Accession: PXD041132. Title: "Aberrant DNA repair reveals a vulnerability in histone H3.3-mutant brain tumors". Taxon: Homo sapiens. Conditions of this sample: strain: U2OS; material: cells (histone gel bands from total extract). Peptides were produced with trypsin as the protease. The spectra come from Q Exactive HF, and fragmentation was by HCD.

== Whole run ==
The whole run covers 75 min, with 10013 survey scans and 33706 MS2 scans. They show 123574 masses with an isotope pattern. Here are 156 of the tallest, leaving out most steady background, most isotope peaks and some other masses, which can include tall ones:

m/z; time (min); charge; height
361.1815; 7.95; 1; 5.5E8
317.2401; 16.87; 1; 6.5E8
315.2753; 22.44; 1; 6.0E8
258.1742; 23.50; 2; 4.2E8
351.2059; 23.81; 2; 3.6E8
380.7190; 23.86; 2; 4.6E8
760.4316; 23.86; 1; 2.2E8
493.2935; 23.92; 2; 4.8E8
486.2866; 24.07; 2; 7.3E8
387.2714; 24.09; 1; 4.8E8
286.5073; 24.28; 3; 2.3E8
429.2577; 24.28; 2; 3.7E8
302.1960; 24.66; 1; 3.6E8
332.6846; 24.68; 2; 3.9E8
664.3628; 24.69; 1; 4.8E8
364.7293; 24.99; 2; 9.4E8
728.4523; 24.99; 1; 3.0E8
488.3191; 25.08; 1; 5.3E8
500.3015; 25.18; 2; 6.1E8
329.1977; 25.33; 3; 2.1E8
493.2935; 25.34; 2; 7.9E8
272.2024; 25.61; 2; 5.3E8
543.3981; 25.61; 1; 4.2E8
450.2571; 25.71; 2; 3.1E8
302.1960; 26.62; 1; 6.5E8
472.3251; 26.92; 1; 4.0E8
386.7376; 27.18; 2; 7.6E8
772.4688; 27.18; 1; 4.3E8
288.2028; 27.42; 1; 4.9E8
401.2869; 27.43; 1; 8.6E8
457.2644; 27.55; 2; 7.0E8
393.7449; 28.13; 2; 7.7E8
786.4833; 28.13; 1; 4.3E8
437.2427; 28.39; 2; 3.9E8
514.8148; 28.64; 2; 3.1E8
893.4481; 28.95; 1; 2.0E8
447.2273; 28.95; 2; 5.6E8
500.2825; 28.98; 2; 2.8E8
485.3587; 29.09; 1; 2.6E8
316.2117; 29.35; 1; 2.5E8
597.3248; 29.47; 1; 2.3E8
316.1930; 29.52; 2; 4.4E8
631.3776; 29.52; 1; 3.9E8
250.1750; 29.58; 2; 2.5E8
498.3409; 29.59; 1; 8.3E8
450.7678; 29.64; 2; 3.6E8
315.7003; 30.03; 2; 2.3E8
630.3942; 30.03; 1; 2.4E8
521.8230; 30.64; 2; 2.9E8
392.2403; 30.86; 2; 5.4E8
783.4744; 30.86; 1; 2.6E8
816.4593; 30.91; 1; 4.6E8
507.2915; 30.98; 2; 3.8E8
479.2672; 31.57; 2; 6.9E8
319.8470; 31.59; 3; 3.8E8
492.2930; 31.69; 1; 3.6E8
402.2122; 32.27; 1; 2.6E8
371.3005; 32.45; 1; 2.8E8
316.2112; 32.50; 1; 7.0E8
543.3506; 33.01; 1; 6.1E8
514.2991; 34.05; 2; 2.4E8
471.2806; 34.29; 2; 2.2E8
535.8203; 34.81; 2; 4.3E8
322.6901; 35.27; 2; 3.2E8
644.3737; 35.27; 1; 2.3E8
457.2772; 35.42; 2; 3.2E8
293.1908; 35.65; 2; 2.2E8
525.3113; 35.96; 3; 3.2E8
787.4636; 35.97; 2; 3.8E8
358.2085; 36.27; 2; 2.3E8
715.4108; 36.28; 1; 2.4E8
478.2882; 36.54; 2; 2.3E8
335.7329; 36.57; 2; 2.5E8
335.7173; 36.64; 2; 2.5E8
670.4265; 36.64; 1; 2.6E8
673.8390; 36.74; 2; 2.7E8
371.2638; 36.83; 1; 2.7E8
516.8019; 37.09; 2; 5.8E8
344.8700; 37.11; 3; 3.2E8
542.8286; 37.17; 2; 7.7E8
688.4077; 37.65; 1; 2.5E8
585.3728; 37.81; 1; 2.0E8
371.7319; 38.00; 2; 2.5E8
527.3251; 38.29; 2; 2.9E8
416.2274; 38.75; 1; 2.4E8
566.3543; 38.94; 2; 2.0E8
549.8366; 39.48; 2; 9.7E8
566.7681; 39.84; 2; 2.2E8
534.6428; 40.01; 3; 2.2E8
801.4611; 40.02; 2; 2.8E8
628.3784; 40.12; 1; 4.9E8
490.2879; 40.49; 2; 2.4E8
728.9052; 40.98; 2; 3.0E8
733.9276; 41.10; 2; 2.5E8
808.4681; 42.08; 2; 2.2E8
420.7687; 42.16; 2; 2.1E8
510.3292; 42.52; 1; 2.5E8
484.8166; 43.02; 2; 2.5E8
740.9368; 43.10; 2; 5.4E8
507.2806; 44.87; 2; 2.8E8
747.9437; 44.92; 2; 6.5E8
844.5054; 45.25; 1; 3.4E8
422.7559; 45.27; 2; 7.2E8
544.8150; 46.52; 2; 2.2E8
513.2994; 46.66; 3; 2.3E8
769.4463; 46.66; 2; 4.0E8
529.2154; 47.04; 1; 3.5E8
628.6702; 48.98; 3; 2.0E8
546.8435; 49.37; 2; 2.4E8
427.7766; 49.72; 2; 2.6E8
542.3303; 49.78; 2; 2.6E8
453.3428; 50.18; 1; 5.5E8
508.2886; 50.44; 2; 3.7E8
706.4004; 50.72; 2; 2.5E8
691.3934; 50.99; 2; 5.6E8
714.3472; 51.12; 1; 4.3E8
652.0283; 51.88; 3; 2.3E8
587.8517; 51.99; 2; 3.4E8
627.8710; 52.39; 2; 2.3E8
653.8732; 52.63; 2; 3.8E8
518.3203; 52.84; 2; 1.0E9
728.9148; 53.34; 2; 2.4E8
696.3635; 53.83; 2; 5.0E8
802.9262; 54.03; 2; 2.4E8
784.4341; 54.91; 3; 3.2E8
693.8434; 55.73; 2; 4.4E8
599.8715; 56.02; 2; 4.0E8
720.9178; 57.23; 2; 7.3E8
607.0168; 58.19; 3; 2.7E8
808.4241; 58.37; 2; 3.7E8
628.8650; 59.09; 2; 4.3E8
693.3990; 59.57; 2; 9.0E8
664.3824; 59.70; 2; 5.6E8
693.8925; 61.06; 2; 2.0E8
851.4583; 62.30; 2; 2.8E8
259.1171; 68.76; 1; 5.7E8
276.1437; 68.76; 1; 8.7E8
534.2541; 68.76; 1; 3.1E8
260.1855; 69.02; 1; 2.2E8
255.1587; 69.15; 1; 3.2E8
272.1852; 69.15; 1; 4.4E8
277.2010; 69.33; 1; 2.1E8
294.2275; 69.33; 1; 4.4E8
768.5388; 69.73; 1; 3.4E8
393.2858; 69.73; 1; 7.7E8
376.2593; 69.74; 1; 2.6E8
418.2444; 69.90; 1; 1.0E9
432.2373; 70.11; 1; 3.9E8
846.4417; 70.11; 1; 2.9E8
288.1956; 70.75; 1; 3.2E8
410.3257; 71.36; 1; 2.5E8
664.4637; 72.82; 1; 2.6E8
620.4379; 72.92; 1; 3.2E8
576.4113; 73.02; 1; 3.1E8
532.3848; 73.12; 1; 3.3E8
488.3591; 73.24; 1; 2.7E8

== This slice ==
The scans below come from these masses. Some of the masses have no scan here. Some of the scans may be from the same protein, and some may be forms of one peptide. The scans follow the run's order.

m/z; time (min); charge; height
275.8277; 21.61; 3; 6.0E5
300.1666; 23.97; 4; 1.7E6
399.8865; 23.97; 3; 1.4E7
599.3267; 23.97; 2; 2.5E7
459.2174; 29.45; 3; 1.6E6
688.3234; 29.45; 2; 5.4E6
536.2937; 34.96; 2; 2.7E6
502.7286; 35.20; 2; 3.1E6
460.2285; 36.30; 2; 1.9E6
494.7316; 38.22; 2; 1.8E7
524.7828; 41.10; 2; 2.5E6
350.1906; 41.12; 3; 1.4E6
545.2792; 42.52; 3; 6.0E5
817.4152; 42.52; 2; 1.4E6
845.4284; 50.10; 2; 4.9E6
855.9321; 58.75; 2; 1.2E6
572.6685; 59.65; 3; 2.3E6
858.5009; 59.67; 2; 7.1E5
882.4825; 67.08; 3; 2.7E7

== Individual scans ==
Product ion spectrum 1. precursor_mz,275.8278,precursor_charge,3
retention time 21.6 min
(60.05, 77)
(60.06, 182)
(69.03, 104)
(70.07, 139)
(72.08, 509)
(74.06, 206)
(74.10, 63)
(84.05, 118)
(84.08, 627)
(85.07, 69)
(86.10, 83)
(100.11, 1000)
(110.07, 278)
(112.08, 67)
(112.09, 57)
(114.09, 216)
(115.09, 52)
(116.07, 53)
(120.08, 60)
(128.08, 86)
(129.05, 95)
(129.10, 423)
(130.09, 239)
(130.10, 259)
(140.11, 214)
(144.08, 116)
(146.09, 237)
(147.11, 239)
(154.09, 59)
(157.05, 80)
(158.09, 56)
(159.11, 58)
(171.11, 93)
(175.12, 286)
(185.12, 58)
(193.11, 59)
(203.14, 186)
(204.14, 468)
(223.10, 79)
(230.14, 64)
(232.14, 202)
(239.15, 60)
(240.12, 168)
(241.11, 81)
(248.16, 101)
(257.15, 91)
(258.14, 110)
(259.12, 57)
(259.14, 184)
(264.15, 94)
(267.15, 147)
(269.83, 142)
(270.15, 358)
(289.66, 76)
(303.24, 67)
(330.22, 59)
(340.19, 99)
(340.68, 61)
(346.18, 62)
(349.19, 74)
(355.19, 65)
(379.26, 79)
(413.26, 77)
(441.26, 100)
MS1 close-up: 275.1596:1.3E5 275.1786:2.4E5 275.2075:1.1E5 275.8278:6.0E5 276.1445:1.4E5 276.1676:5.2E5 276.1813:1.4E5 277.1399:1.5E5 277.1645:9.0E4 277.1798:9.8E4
Assignments: {"147.11": "y1 +K", "74.06": "y1(2+)", "248.16": "y2 +T", "193.11": "y3(2+) +H", "441.26": "b4", "289.66": "b5(2+) +H", "340.19": "b6(2+) +T", "129.10": "y1-18", "130.09": "y1-17", "116.07": "y2-17(2+)", "355.19": "y6-17(2+)", "239.15": "b2-17", "120.08": "b2-17(2+)", "413.26": "a4", "269.83": "prec-18(3+)", "270.15": "prec-17(3+)", "72.08": "immonium V", "84.05": "immonium Q-17", "84.08": "immonium K-17", "110.07": "immonium H", "112.09": "immonium R-17"}
Putative peptide: VRGQHTK (confidence 80%); something unlisted (confidence 20%)
From: Small ribosomal subunit protein uS13 (RPS18, P62269), if the peptide is right

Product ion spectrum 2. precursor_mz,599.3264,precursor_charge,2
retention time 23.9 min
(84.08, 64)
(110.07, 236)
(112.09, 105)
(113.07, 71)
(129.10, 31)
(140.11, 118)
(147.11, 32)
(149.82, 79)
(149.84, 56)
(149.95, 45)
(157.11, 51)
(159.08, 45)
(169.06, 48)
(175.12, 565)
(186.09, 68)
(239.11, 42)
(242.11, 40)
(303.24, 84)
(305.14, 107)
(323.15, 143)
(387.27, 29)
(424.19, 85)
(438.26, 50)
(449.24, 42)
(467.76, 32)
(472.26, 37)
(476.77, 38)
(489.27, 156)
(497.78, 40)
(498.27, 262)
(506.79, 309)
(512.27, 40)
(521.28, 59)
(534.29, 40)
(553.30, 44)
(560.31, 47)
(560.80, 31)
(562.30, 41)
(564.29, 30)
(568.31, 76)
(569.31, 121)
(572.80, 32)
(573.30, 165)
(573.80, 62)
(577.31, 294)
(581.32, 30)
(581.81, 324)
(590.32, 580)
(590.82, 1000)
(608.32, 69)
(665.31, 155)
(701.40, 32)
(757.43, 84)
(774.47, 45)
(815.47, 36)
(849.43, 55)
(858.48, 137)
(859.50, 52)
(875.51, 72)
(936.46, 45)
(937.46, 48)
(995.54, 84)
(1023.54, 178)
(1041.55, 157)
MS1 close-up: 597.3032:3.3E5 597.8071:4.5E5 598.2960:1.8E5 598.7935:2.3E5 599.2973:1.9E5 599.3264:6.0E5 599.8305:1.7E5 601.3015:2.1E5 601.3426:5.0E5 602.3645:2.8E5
Assignments: {"175.12": "y1 +R", "875.51": "y7", "438.26": "y7(2+)", "506.79": "y8(2+) +H", "186.09": "b2 +GQ", "323.15": "b3 +H", "424.19": "b4 +T", "608.32": "b5 +K(+56.03)", "1023.54": "b9", "512.27": "b9(2+)", "157.11": "y1-18", "472.26": "y4-17", "757.43": "y6-17", "858.48": "y7-17", "995.54": "y8-17", "497.78": "y8-18(2+)", "498.27": "y8-17(2+)", "562.30": "y9-17(2+)", "169.06": "b2-17", "305.14": "b3-18", "849.43": "b8-18", "590.32": "prec-18(2+)", "590.82": "prec-17(2+)", "159.08": "internal-TG", "239.11": "internal-HT", "110.07": "immonium H", "112.09": "immonium R-17"}
Putative peptide: GQHTK(+56.03)TTGRR (confidence 90%)
From: Small ribosomal subunit protein uS13 (RPS18, P62269)

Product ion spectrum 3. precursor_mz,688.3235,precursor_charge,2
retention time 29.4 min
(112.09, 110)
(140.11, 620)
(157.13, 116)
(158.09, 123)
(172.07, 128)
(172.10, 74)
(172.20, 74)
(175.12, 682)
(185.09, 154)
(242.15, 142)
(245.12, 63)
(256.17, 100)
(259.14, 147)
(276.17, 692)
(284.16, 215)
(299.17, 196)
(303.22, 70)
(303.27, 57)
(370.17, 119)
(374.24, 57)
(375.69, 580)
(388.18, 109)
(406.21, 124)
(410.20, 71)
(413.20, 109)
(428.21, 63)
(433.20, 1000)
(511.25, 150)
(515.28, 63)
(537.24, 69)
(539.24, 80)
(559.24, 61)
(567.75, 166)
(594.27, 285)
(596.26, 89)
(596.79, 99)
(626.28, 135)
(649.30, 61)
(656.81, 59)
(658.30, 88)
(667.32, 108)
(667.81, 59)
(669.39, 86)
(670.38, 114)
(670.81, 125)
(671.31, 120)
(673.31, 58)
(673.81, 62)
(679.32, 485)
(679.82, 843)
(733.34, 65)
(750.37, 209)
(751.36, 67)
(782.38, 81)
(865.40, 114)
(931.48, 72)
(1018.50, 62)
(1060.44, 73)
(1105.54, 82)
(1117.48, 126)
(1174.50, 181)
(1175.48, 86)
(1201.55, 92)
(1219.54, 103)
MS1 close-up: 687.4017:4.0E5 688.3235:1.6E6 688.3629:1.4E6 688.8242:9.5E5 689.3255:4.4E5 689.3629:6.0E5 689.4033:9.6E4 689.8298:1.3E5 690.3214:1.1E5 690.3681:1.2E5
Assignments: {"175.12": "y1 +R", "406.21": "y4 +GSS", "537.24": "y5 +M", "594.27": "y6 +G", "750.37": "y7 +R", "375.69": "y7(2+)", "865.40": "y8 +D", "433.20": "y8(2+)", "539.24": "y10(2+) +PD", "567.75": "y11(2+) +G", "596.26": "y12(2+) +G", "242.15": "b2 +K(+56.03)G", "299.17": "b3 +G", "511.25": "b5 +PD", "626.28": "b6 +D", "782.38": "b7 +R", "158.09": "y1-17", "245.12": "y2-17", "733.34": "y7-17", "1117.48": "y11-17", "559.24": "y11-17(2+)", "1174.50": "y12-17", "157.13": "a1", "679.32": "prec-18(2+)", "679.82": "prec-17(2+)", "112.09": "immonium R-17"}
Putative peptide: K(+56.03)GGPDDRGMGSSR (confidence 85%); (+56.03)-KGGPDDRGMGSSR (confidence 5%)
The site of the modification is ambiguous.
From: Eukaryotic translation initiation factor 4H (EIF4H, Q15056)

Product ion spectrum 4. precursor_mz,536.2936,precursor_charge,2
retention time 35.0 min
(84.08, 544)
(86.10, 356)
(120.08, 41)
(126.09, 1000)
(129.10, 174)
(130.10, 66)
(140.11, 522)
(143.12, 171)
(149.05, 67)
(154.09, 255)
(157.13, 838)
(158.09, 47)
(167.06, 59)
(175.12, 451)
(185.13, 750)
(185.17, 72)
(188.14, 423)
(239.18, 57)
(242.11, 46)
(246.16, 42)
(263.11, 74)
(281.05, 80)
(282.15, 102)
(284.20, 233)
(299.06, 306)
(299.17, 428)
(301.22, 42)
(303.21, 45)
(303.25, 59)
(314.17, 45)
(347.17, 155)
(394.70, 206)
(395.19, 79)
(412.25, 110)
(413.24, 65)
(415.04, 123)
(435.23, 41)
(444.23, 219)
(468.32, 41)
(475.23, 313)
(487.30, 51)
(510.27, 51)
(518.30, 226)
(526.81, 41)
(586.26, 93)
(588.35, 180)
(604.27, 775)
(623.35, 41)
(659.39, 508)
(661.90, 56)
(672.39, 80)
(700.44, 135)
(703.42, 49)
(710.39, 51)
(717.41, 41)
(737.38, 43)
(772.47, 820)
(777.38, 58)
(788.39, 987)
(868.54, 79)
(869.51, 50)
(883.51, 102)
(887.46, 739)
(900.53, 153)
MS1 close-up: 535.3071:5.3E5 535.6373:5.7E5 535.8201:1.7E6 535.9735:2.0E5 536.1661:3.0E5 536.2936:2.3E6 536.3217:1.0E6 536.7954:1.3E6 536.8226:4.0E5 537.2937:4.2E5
Assignments: {"175.12": "y1 +R", "347.17": "y3 +GD", "475.23": "y4 +Q", "604.27": "y5 +E", "788.39": "y6 +K(+56.03)", "394.70": "y6(2+)", "887.46": "y7 +V", "444.23": "y7(2+)", "185.13": "b2 +AL", "284.20": "b3 +V", "468.32": "b4 +K(+56.03)", "158.09": "y1-17", "586.26": "y5-18", "435.23": "y7-18(2+)", "157.13": "a2", "314.17": "internal-K(+56.03)E", "86.10": "immonium L/I"}
Putative peptide: ALVK(+56.03)EQGDR (confidence 90%)
From: Coronin-1B (CORO1B, Q9BR76)

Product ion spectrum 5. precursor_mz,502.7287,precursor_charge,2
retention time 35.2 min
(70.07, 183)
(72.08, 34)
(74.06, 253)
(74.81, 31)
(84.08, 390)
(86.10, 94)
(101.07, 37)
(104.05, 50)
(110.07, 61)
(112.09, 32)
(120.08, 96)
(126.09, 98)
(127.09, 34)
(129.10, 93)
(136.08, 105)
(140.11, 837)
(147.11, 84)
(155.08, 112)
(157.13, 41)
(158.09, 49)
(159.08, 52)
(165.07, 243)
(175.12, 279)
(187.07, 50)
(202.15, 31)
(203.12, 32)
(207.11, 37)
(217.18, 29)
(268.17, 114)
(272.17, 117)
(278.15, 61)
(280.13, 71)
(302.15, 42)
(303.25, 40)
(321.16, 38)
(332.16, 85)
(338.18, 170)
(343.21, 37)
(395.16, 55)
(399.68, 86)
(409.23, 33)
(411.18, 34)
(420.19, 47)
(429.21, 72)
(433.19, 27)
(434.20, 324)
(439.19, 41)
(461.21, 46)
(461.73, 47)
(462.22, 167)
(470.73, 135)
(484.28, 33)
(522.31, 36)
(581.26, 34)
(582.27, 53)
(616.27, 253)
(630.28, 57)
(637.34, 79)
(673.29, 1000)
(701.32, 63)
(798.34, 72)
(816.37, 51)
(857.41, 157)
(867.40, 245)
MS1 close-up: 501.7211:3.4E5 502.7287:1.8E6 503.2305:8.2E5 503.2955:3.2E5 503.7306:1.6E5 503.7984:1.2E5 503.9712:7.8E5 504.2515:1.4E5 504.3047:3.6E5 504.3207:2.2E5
Assignments: {"175.12": "y1 +R", "338.18": "y2 +Y", "616.27": "y4 +DY", "673.29": "y5 +G", "857.41": "y6 +K(+56.03)", "429.21": "y6(2+)", "332.16": "b2 +M(+15.99)K(+56.03)", "158.09": "y1-17", "321.16": "y2-17", "268.17": "b2-64", "470.73": "prec-64(2+)", "104.05": "immonium M", "112.09": "immonium R-17", "136.08": "immonium Y"}
Putative peptide: M(+15.99)K(+56.03)GDYYR (confidence 90%)
From: 14-3-3 protein gamma (YWHAG, P61981) (or a close relative)

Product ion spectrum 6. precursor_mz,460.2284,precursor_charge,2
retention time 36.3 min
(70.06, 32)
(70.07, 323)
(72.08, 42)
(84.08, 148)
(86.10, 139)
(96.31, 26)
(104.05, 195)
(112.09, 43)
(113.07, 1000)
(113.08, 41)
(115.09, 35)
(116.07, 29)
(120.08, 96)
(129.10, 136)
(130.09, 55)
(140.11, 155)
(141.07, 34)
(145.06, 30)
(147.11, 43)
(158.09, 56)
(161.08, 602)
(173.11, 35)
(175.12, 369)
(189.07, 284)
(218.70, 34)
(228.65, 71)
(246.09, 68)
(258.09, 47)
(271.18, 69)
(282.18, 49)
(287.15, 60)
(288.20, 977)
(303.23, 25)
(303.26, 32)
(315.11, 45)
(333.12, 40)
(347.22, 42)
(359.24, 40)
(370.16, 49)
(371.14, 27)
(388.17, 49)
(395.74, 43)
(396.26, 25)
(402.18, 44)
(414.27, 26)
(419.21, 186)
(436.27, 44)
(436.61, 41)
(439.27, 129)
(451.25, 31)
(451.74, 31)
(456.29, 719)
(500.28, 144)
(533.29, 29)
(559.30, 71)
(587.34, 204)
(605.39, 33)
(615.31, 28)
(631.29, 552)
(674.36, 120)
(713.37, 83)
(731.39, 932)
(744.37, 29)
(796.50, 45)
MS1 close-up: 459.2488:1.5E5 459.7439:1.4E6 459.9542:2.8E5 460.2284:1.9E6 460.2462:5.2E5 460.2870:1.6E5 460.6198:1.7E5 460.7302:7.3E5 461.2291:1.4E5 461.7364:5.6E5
Assignments: {"175.12": "y1 +R", "359.24": "y2 +K(+56.03)", "456.29": "y3 +P", "587.34": "y4 +M", "674.36": "y5 +S", "731.39": "y6 +G", "189.07": "b2 +GM", "246.09": "b3 +G", "333.12": "b4 +S", "158.09": "y1-17", "439.27": "y3-17", "713.37": "y6-18", "315.11": "b4-18", "161.08": "a2", "145.06": "internal-GS", "282.18": "internal-PK(+56.03)", "70.07": "immonium P", "104.05": "immonium M", "112.09": "immonium R-17"}
Putative peptide: GMGSMPK(+56.03)R (confidence 90%)
From: Coronin-1B (CORO1B, Q9BR76)

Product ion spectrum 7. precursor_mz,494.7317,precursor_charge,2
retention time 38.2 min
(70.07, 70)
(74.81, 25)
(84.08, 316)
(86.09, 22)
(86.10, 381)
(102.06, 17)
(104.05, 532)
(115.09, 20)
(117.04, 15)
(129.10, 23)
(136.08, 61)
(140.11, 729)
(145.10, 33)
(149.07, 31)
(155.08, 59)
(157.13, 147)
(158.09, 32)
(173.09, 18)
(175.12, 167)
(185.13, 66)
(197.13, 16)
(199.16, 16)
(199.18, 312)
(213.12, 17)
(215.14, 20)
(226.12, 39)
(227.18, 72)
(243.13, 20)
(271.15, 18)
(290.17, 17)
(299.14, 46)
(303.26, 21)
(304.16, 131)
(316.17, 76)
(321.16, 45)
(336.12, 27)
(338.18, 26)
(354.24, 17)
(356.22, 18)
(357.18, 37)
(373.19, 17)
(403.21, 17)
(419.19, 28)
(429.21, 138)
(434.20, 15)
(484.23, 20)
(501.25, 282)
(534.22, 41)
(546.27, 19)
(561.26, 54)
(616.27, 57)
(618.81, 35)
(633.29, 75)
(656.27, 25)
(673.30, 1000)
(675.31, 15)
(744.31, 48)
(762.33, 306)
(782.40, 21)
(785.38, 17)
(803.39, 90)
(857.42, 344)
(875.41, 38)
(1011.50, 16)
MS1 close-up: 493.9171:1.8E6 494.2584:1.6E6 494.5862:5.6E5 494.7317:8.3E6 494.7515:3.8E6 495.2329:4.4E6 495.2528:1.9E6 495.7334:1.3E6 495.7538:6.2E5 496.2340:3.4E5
Compared with scan 5, this peptide measures about 15.99 Da lighter. The peaks in common include that scan's y1, y2, y4, y5, y6 and y6(2+). Moved by the same mass: that scan's b2 to 316.17.
Assignments: {"175.12": "y1 +R", "338.18": "y2 +Y", "501.25": "y3 +Y", "616.27": "y4 +D", "673.30": "y5 +G", "857.42": "y6 +K(+56.03)", "429.21": "y6(2+)", "316.17": "b2 +MK(+56.03)", "373.19": "b3 +G", "158.09": "y1-17", "321.16": "y2-17", "484.23": "y3-17", "656.27": "y5-17", "299.14": "b2-17", "336.12": "internal-GDY", "357.18": "internal-K(+56.03)GD", "104.05": "immonium M", "136.08": "immonium Y"}
Putative peptide: MK(+56.03)GDYYR (confidence 90%)
From: 14-3-3 protein gamma (YWHAG, P61981) (or a close relative)

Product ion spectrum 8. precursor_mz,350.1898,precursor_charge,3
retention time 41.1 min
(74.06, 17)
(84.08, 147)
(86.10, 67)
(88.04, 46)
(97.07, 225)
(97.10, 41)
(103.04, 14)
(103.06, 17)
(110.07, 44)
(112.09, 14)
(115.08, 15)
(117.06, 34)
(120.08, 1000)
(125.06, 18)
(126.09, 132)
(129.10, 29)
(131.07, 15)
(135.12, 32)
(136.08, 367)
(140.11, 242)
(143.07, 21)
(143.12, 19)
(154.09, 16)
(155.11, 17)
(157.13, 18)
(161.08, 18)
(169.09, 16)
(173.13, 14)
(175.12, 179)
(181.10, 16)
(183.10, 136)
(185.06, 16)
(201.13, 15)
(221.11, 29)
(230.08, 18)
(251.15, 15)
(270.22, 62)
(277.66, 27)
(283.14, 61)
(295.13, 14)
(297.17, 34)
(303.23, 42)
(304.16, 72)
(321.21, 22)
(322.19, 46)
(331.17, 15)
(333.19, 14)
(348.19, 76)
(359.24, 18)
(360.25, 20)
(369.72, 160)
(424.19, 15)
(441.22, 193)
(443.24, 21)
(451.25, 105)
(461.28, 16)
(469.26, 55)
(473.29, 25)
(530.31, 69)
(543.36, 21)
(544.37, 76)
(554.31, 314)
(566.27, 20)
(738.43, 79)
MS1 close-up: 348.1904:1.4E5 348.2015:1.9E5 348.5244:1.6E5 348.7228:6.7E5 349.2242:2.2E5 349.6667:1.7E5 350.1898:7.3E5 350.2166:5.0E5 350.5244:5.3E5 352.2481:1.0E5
Assignments: {"175.12": "y1 +R", "304.16": "y2 +E", "441.22": "y3 +H", "221.11": "y3(2+)", "554.31": "y4 +L", "277.66": "y4(2+)", "738.43": "y5 +K(+56.03)", "369.72": "y5(2+)", "451.25": "y6(2+) +Y", "424.19": "y3-17", "283.14": "a2", "251.15": "internal-LH", "348.19": "internal-YK(+56.03)", "461.28": "internal-YK(+56.03)L", "86.10": "immonium L/I", "110.07": "immonium H", "112.09": "immonium R-17", "120.08": "immonium F", "136.08": "immonium Y"}
Putative peptide: FYK(+56.03)LHER (confidence 90%)
From: Coronin-1B (CORO1B, Q9BR76) (or a close relative)

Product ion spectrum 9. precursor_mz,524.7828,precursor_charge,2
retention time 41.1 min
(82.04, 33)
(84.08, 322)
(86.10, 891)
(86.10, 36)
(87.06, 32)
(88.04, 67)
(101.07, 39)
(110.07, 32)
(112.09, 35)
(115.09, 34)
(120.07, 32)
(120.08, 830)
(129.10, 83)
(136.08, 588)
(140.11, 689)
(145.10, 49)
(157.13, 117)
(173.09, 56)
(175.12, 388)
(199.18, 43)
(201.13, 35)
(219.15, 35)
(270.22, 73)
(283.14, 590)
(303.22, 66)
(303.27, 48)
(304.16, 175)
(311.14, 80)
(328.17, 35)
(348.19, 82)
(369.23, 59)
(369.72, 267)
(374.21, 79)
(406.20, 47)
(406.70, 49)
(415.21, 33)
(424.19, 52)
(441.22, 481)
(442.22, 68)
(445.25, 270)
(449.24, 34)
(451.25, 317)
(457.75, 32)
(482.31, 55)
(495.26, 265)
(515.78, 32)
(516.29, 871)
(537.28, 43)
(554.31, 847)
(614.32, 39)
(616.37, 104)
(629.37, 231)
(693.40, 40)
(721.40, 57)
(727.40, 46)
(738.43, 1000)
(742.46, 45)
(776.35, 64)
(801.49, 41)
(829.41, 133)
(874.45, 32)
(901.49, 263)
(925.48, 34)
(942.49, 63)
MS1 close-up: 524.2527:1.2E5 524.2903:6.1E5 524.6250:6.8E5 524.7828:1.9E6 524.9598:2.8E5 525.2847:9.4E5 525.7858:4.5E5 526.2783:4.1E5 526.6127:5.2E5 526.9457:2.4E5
The same neutral mass as scan 8, in a different charge state and at about the same time. The peaks in common include that scan's y1, y2, y3, y4, y5, y5(2+) and y6(2+).
Assignments: {"175.12": "y1 +R", "304.16": "y2 +E", "441.22": "y3 +H", "554.31": "y4 +L", "738.43": "y5 +K(+56.03)", "369.72": "y5(2+)", "901.49": "y6 +Y", "451.25": "y6(2+)", "311.14": "b2 +FY", "495.26": "b3 +K(+56.03)", "874.45": "b6 +LHE", "424.19": "y3-17", "537.28": "y4-17", "721.40": "y5-17", "727.40": "b5-18", "283.14": "a2", "515.78": "prec-18(2+)", "348.19": "internal-YK(+56.03)", "86.10": "immonium L/I", "110.07": "immonium H", "112.09": "immonium R-17", "120.08": "immonium F", "136.08": "immonium Y"}
Putative peptide: FYK(+56.03)LHER (confidence 90%)
From: Coronin-1B (CORO1B, Q9BR76) (or a close relative)

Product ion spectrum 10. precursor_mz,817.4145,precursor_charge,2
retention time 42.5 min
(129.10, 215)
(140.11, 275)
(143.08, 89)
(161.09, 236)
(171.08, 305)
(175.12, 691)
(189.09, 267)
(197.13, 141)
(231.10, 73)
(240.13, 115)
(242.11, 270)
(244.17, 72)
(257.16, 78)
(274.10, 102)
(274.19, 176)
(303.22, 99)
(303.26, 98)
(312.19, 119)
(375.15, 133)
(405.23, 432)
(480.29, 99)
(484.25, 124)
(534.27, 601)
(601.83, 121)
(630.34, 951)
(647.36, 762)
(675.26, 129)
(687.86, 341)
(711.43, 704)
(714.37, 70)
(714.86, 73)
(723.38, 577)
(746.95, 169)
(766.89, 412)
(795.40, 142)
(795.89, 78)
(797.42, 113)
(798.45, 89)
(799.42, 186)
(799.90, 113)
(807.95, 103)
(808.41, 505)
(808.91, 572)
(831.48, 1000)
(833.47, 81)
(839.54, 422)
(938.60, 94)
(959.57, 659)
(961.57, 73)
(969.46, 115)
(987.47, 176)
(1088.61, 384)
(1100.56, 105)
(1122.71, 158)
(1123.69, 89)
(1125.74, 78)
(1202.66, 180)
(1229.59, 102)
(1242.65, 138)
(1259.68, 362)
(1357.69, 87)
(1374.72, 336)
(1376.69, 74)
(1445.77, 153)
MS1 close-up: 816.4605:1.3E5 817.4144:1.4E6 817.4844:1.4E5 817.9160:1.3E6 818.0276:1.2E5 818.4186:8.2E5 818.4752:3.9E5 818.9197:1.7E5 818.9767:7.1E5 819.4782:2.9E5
Assignments: {"175.12": "y1 +R", "274.19": "y2 +V", "405.23": "y3 +M", "534.27": "y4 +E", "647.36": "y5 +I", "831.48": "y6 +K(+56.03)", "959.57": "y7 +K", "480.29": "y7(2+)", "1088.61": "y8 +E", "1202.66": "y9 +N", "601.83": "y9(2+)", "1259.68": "y10 +G", "630.34": "y10(2+)", "687.86": "y11(2+) +D", "723.38": "y12(2+) +A", "766.89": "y13(2+) +S", "189.09": "b2 +TS", "375.15": "b4 +AD", "675.26": "b7 +GNE", "987.47": "b9 +KK(+56.03)", "1100.56": "b10 +I", "1229.59": "b11 +E", "257.16": "y2-17", "1242.65": "y10-17", "1357.69": "y11-17", "714.37": "y12-18(2+)", "714.86": "y12-17(2+)", "171.08": "b2-18", "242.11": "b3-18", "969.46": "b9-18", "161.09": "a2", "808.41": "prec-18(2+)", "808.91": "prec-17(2+)", "274.10": "internal-SAD"}
Putative peptide: TSADGNEKK(+56.03)IEMVR (confidence 90%)
From: 14-3-3 protein gamma (YWHAG, P61981)

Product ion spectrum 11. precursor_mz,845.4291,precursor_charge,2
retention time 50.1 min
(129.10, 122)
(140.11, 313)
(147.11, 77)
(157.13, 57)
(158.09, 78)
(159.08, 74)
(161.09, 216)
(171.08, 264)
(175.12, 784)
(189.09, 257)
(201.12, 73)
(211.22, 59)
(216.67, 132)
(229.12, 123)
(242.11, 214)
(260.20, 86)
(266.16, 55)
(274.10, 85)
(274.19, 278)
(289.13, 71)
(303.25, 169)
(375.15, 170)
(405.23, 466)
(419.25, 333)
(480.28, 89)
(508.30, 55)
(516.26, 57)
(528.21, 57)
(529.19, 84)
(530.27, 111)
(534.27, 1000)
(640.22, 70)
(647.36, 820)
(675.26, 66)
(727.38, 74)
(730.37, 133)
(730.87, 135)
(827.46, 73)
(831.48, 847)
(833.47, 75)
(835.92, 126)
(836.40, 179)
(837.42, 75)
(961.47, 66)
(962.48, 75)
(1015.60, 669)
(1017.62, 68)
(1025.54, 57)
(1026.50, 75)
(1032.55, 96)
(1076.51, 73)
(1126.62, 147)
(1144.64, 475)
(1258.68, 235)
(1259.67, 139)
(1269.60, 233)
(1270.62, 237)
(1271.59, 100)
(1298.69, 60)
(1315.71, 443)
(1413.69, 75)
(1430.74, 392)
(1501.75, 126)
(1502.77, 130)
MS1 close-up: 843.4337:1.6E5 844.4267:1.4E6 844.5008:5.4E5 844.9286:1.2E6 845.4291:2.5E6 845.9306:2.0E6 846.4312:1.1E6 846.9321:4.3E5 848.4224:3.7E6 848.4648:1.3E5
Against scan 10, the neutral mass is about 56.03 Da heavier. Recurring here: scan 10's b4, b7, y1, y2, y3, y4, y5 and y6. Moved by the same mass, divided by the ion's charge: that scan's y7 to 1015.60, y7(2+) to 508.30, y8 to 1144.64, y9 to 1258.68, y10 to 1315.71.
Assignments: {"175.12": "y1 +R", "274.19": "y2 +V", "405.23": "y3 +M", "534.27": "y4 +E", "647.36": "y5 +I", "831.48": "y6 +K(+56.03)", "1015.60": "y7 +K(+56.03)", "508.30": "y7(2+)", "1144.64": "y8 +E", "1258.68": "y9 +N", "1315.71": "y10 +G", "1430.74": "y11 +D", "189.09": "b2 +TS", "375.15": "b4 +AD", "675.26": "b7 +GNE", "158.09": "y1-17", "516.26": "y4-18", "1126.62": "y8-18", "1298.69": "y10-17", "171.08": "b2-18", "242.11": "b3-18", "529.19": "b6-17", "161.09": "a2", "159.08": "internal-SA", "274.10": "internal-SAD"}
Putative peptide: TSADGNEK(+56.03)K(+56.03)IEMVR (confidence 90%)
From: 14-3-3 protein gamma (YWHAG, P61981)

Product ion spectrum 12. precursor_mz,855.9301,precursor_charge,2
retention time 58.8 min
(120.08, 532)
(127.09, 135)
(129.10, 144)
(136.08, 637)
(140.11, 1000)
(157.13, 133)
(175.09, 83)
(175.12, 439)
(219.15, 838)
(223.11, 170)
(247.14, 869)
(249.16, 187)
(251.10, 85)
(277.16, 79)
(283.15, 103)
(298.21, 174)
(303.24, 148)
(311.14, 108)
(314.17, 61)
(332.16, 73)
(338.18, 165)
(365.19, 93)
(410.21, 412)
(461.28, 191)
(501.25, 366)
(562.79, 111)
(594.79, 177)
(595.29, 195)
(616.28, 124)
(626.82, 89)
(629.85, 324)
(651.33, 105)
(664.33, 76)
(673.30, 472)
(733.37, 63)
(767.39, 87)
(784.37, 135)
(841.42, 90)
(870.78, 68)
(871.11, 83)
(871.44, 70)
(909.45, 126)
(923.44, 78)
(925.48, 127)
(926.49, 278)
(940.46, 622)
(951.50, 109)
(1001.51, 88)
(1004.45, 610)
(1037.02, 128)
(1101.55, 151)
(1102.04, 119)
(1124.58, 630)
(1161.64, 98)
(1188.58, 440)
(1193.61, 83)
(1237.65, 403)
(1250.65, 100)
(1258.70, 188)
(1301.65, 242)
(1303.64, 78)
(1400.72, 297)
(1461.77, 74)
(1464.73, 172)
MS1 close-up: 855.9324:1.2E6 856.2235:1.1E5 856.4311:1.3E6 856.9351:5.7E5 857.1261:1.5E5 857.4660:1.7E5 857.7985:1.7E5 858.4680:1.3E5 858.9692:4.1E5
Against scan 5, this peptide measures about 706.40 Da heavier. Recurring here: that scan's y1, y2, y4 and y5.
Assignments: {"175.12": "y1 +R", "338.18": "y2 +Y", "501.25": "y3 +Y", "616.28": "y4 +D", "673.30": "y5 +G", "1004.45": "y7 +M(+15.99)K(+56.03)", "1188.58": "y8 +K(+56.03)", "594.79": "y8(2+)", "1301.65": "y9 +L", "651.33": "y9(2+)", "1464.73": "y10 +Y", "247.14": "b2 +VF", "410.21": "b3 +Y", "940.46": "y7-64", "1124.58": "y8-64", "562.79": "y8-64(2+)", "1400.72": "y10-64", "1193.61": "b9-17", "219.15": "a2", "249.16": "internal-YL-28", "277.16": "internal-YL", "283.15": "internal-FY-28", "298.21": "internal-LK(+56.03)", "311.14": "internal-FY", "332.16": "internal-K(+56.03)M(+15.99)", "461.28": "internal-YLK(+56.03)", "120.08": "immonium F", "136.08": "immonium Y", "595.29": "y8(2+) 13C"}
Putative peptide: VFYLK(+56.03)M(+15.99)K(+56.03)GDYYR (confidence 90%)
From: 14-3-3 protein gamma (YWHAG, P61981) (or a close relative)

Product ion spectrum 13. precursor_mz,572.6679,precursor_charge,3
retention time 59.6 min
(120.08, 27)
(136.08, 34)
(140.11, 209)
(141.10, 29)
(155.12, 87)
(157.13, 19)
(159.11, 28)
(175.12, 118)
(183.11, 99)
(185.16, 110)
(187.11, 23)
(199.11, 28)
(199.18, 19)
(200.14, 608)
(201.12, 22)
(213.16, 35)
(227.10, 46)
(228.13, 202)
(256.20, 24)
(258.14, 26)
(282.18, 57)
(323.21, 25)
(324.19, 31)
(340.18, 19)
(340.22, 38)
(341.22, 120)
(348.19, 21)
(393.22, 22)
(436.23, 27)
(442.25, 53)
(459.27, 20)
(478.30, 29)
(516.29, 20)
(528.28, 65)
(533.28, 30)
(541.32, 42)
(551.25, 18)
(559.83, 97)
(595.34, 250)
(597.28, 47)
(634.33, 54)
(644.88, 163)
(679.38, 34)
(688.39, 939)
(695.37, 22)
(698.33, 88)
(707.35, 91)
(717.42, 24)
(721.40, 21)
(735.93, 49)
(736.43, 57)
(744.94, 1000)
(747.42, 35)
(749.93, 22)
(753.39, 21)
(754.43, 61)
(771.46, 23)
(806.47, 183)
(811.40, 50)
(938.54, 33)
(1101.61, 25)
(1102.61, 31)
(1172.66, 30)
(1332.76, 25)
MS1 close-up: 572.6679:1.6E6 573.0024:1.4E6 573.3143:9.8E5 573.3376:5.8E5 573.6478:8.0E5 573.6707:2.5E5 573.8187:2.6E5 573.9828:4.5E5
Assignments: {"175.12": "y1 +R", "771.46": "y7", "478.30": "y8(2+) +K(+56.03)", "559.83": "y9(2+) +Y", "595.34": "y10(2+) +A", "644.88": "y11(2+) +V", "688.39": "y12(2+) +S", "744.94": "y13(2+) +L", "228.13": "b2 +NL", "341.22": "b3 +L", "442.25": "y4-17", "541.32": "y5-17", "754.43": "y7-17", "1101.61": "y9-17", "1172.66": "y10-17", "679.38": "y12-18(2+)", "735.93": "y13-18(2+)", "323.21": "b3-18", "324.19": "b3-17", "200.14": "a2", "159.11": "internal-SV-28", "183.11": "internal-LS-18", "187.11": "internal-SV", "201.12": "internal-LS", "258.14": "internal-SVA", "348.19": "internal-YK(+56.03)", "136.08": "immonium Y", "736.43": "y13-18(2+) 13C", "1102.61": "y9-17 13C"}
Putative peptide: NLLSVAYK(+56.03)NVVGARR (confidence 90%)
From: 14-3-3 protein gamma (YWHAG, P61981) (or a close relative)

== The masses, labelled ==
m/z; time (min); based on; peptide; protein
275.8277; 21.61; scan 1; VRGQHTK (uncertain); RPS18, if the peptide is right
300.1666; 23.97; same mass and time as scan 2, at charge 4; GQHTK(+56.03)TTGRR; RPS18
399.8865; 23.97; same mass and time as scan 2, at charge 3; GQHTK(+56.03)TTGRR; RPS18
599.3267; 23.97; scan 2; GQHTK(+56.03)TTGRR; RPS18
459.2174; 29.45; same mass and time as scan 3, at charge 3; K(+56.03)GGPDDRGMGSSR (site uncertain); EIF4H
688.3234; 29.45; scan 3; K(+56.03)GGPDDRGMGSSR (site uncertain); EIF4H
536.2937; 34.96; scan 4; ALVK(+56.03)EQGDR; CORO1B
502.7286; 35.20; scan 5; M(+15.99)K(+56.03)GDYYR; YWHAG (or a close relative)
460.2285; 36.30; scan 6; GMGSMPK(+56.03)R; CORO1B
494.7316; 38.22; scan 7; MK(+56.03)GDYYR; YWHAG (or a close relative)
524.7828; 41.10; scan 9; FYK(+56.03)LHER; CORO1B (or a close relative)
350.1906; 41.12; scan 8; FYK(+56.03)LHER; CORO1B (or a close relative)
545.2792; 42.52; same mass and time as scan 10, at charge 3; TSADGNEKK(+56.03)IEMVR; YWHAG
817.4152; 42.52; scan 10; TSADGNEKK(+56.03)IEMVR; YWHAG
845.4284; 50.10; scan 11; TSADGNEK(+56.03)K(+56.03)IEMVR; YWHAG
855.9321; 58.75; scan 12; VFYLK(+56.03)M(+15.99)K(+56.03)GDYYR; YWHAG (or a close relative)
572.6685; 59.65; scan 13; NLLSVAYK(+56.03)NVVGARR; YWHAG (or a close relative)
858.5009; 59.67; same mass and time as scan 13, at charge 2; NLLSVAYK(+56.03)NVVGARR; YWHAG (or a close relative)
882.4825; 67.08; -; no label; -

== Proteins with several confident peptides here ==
- Scans 4, 6, 8 and 9: 3 peptides of Coronin-1B (CORO1B, Q9BR76). These scans cover residues 318-325, 337-343 and 465-473 of its 489 residues. 1 of the peptides could also come from a close relative.
- Scans 5, 7, 10, 11, 12 and 13: 4 peptides of 14-3-3 protein gamma (YWHAG, P61981). These scans cover residues 43-57, 70-83 and 121-132 of its 247 residues. 3 of the peptides could also come from a close relative.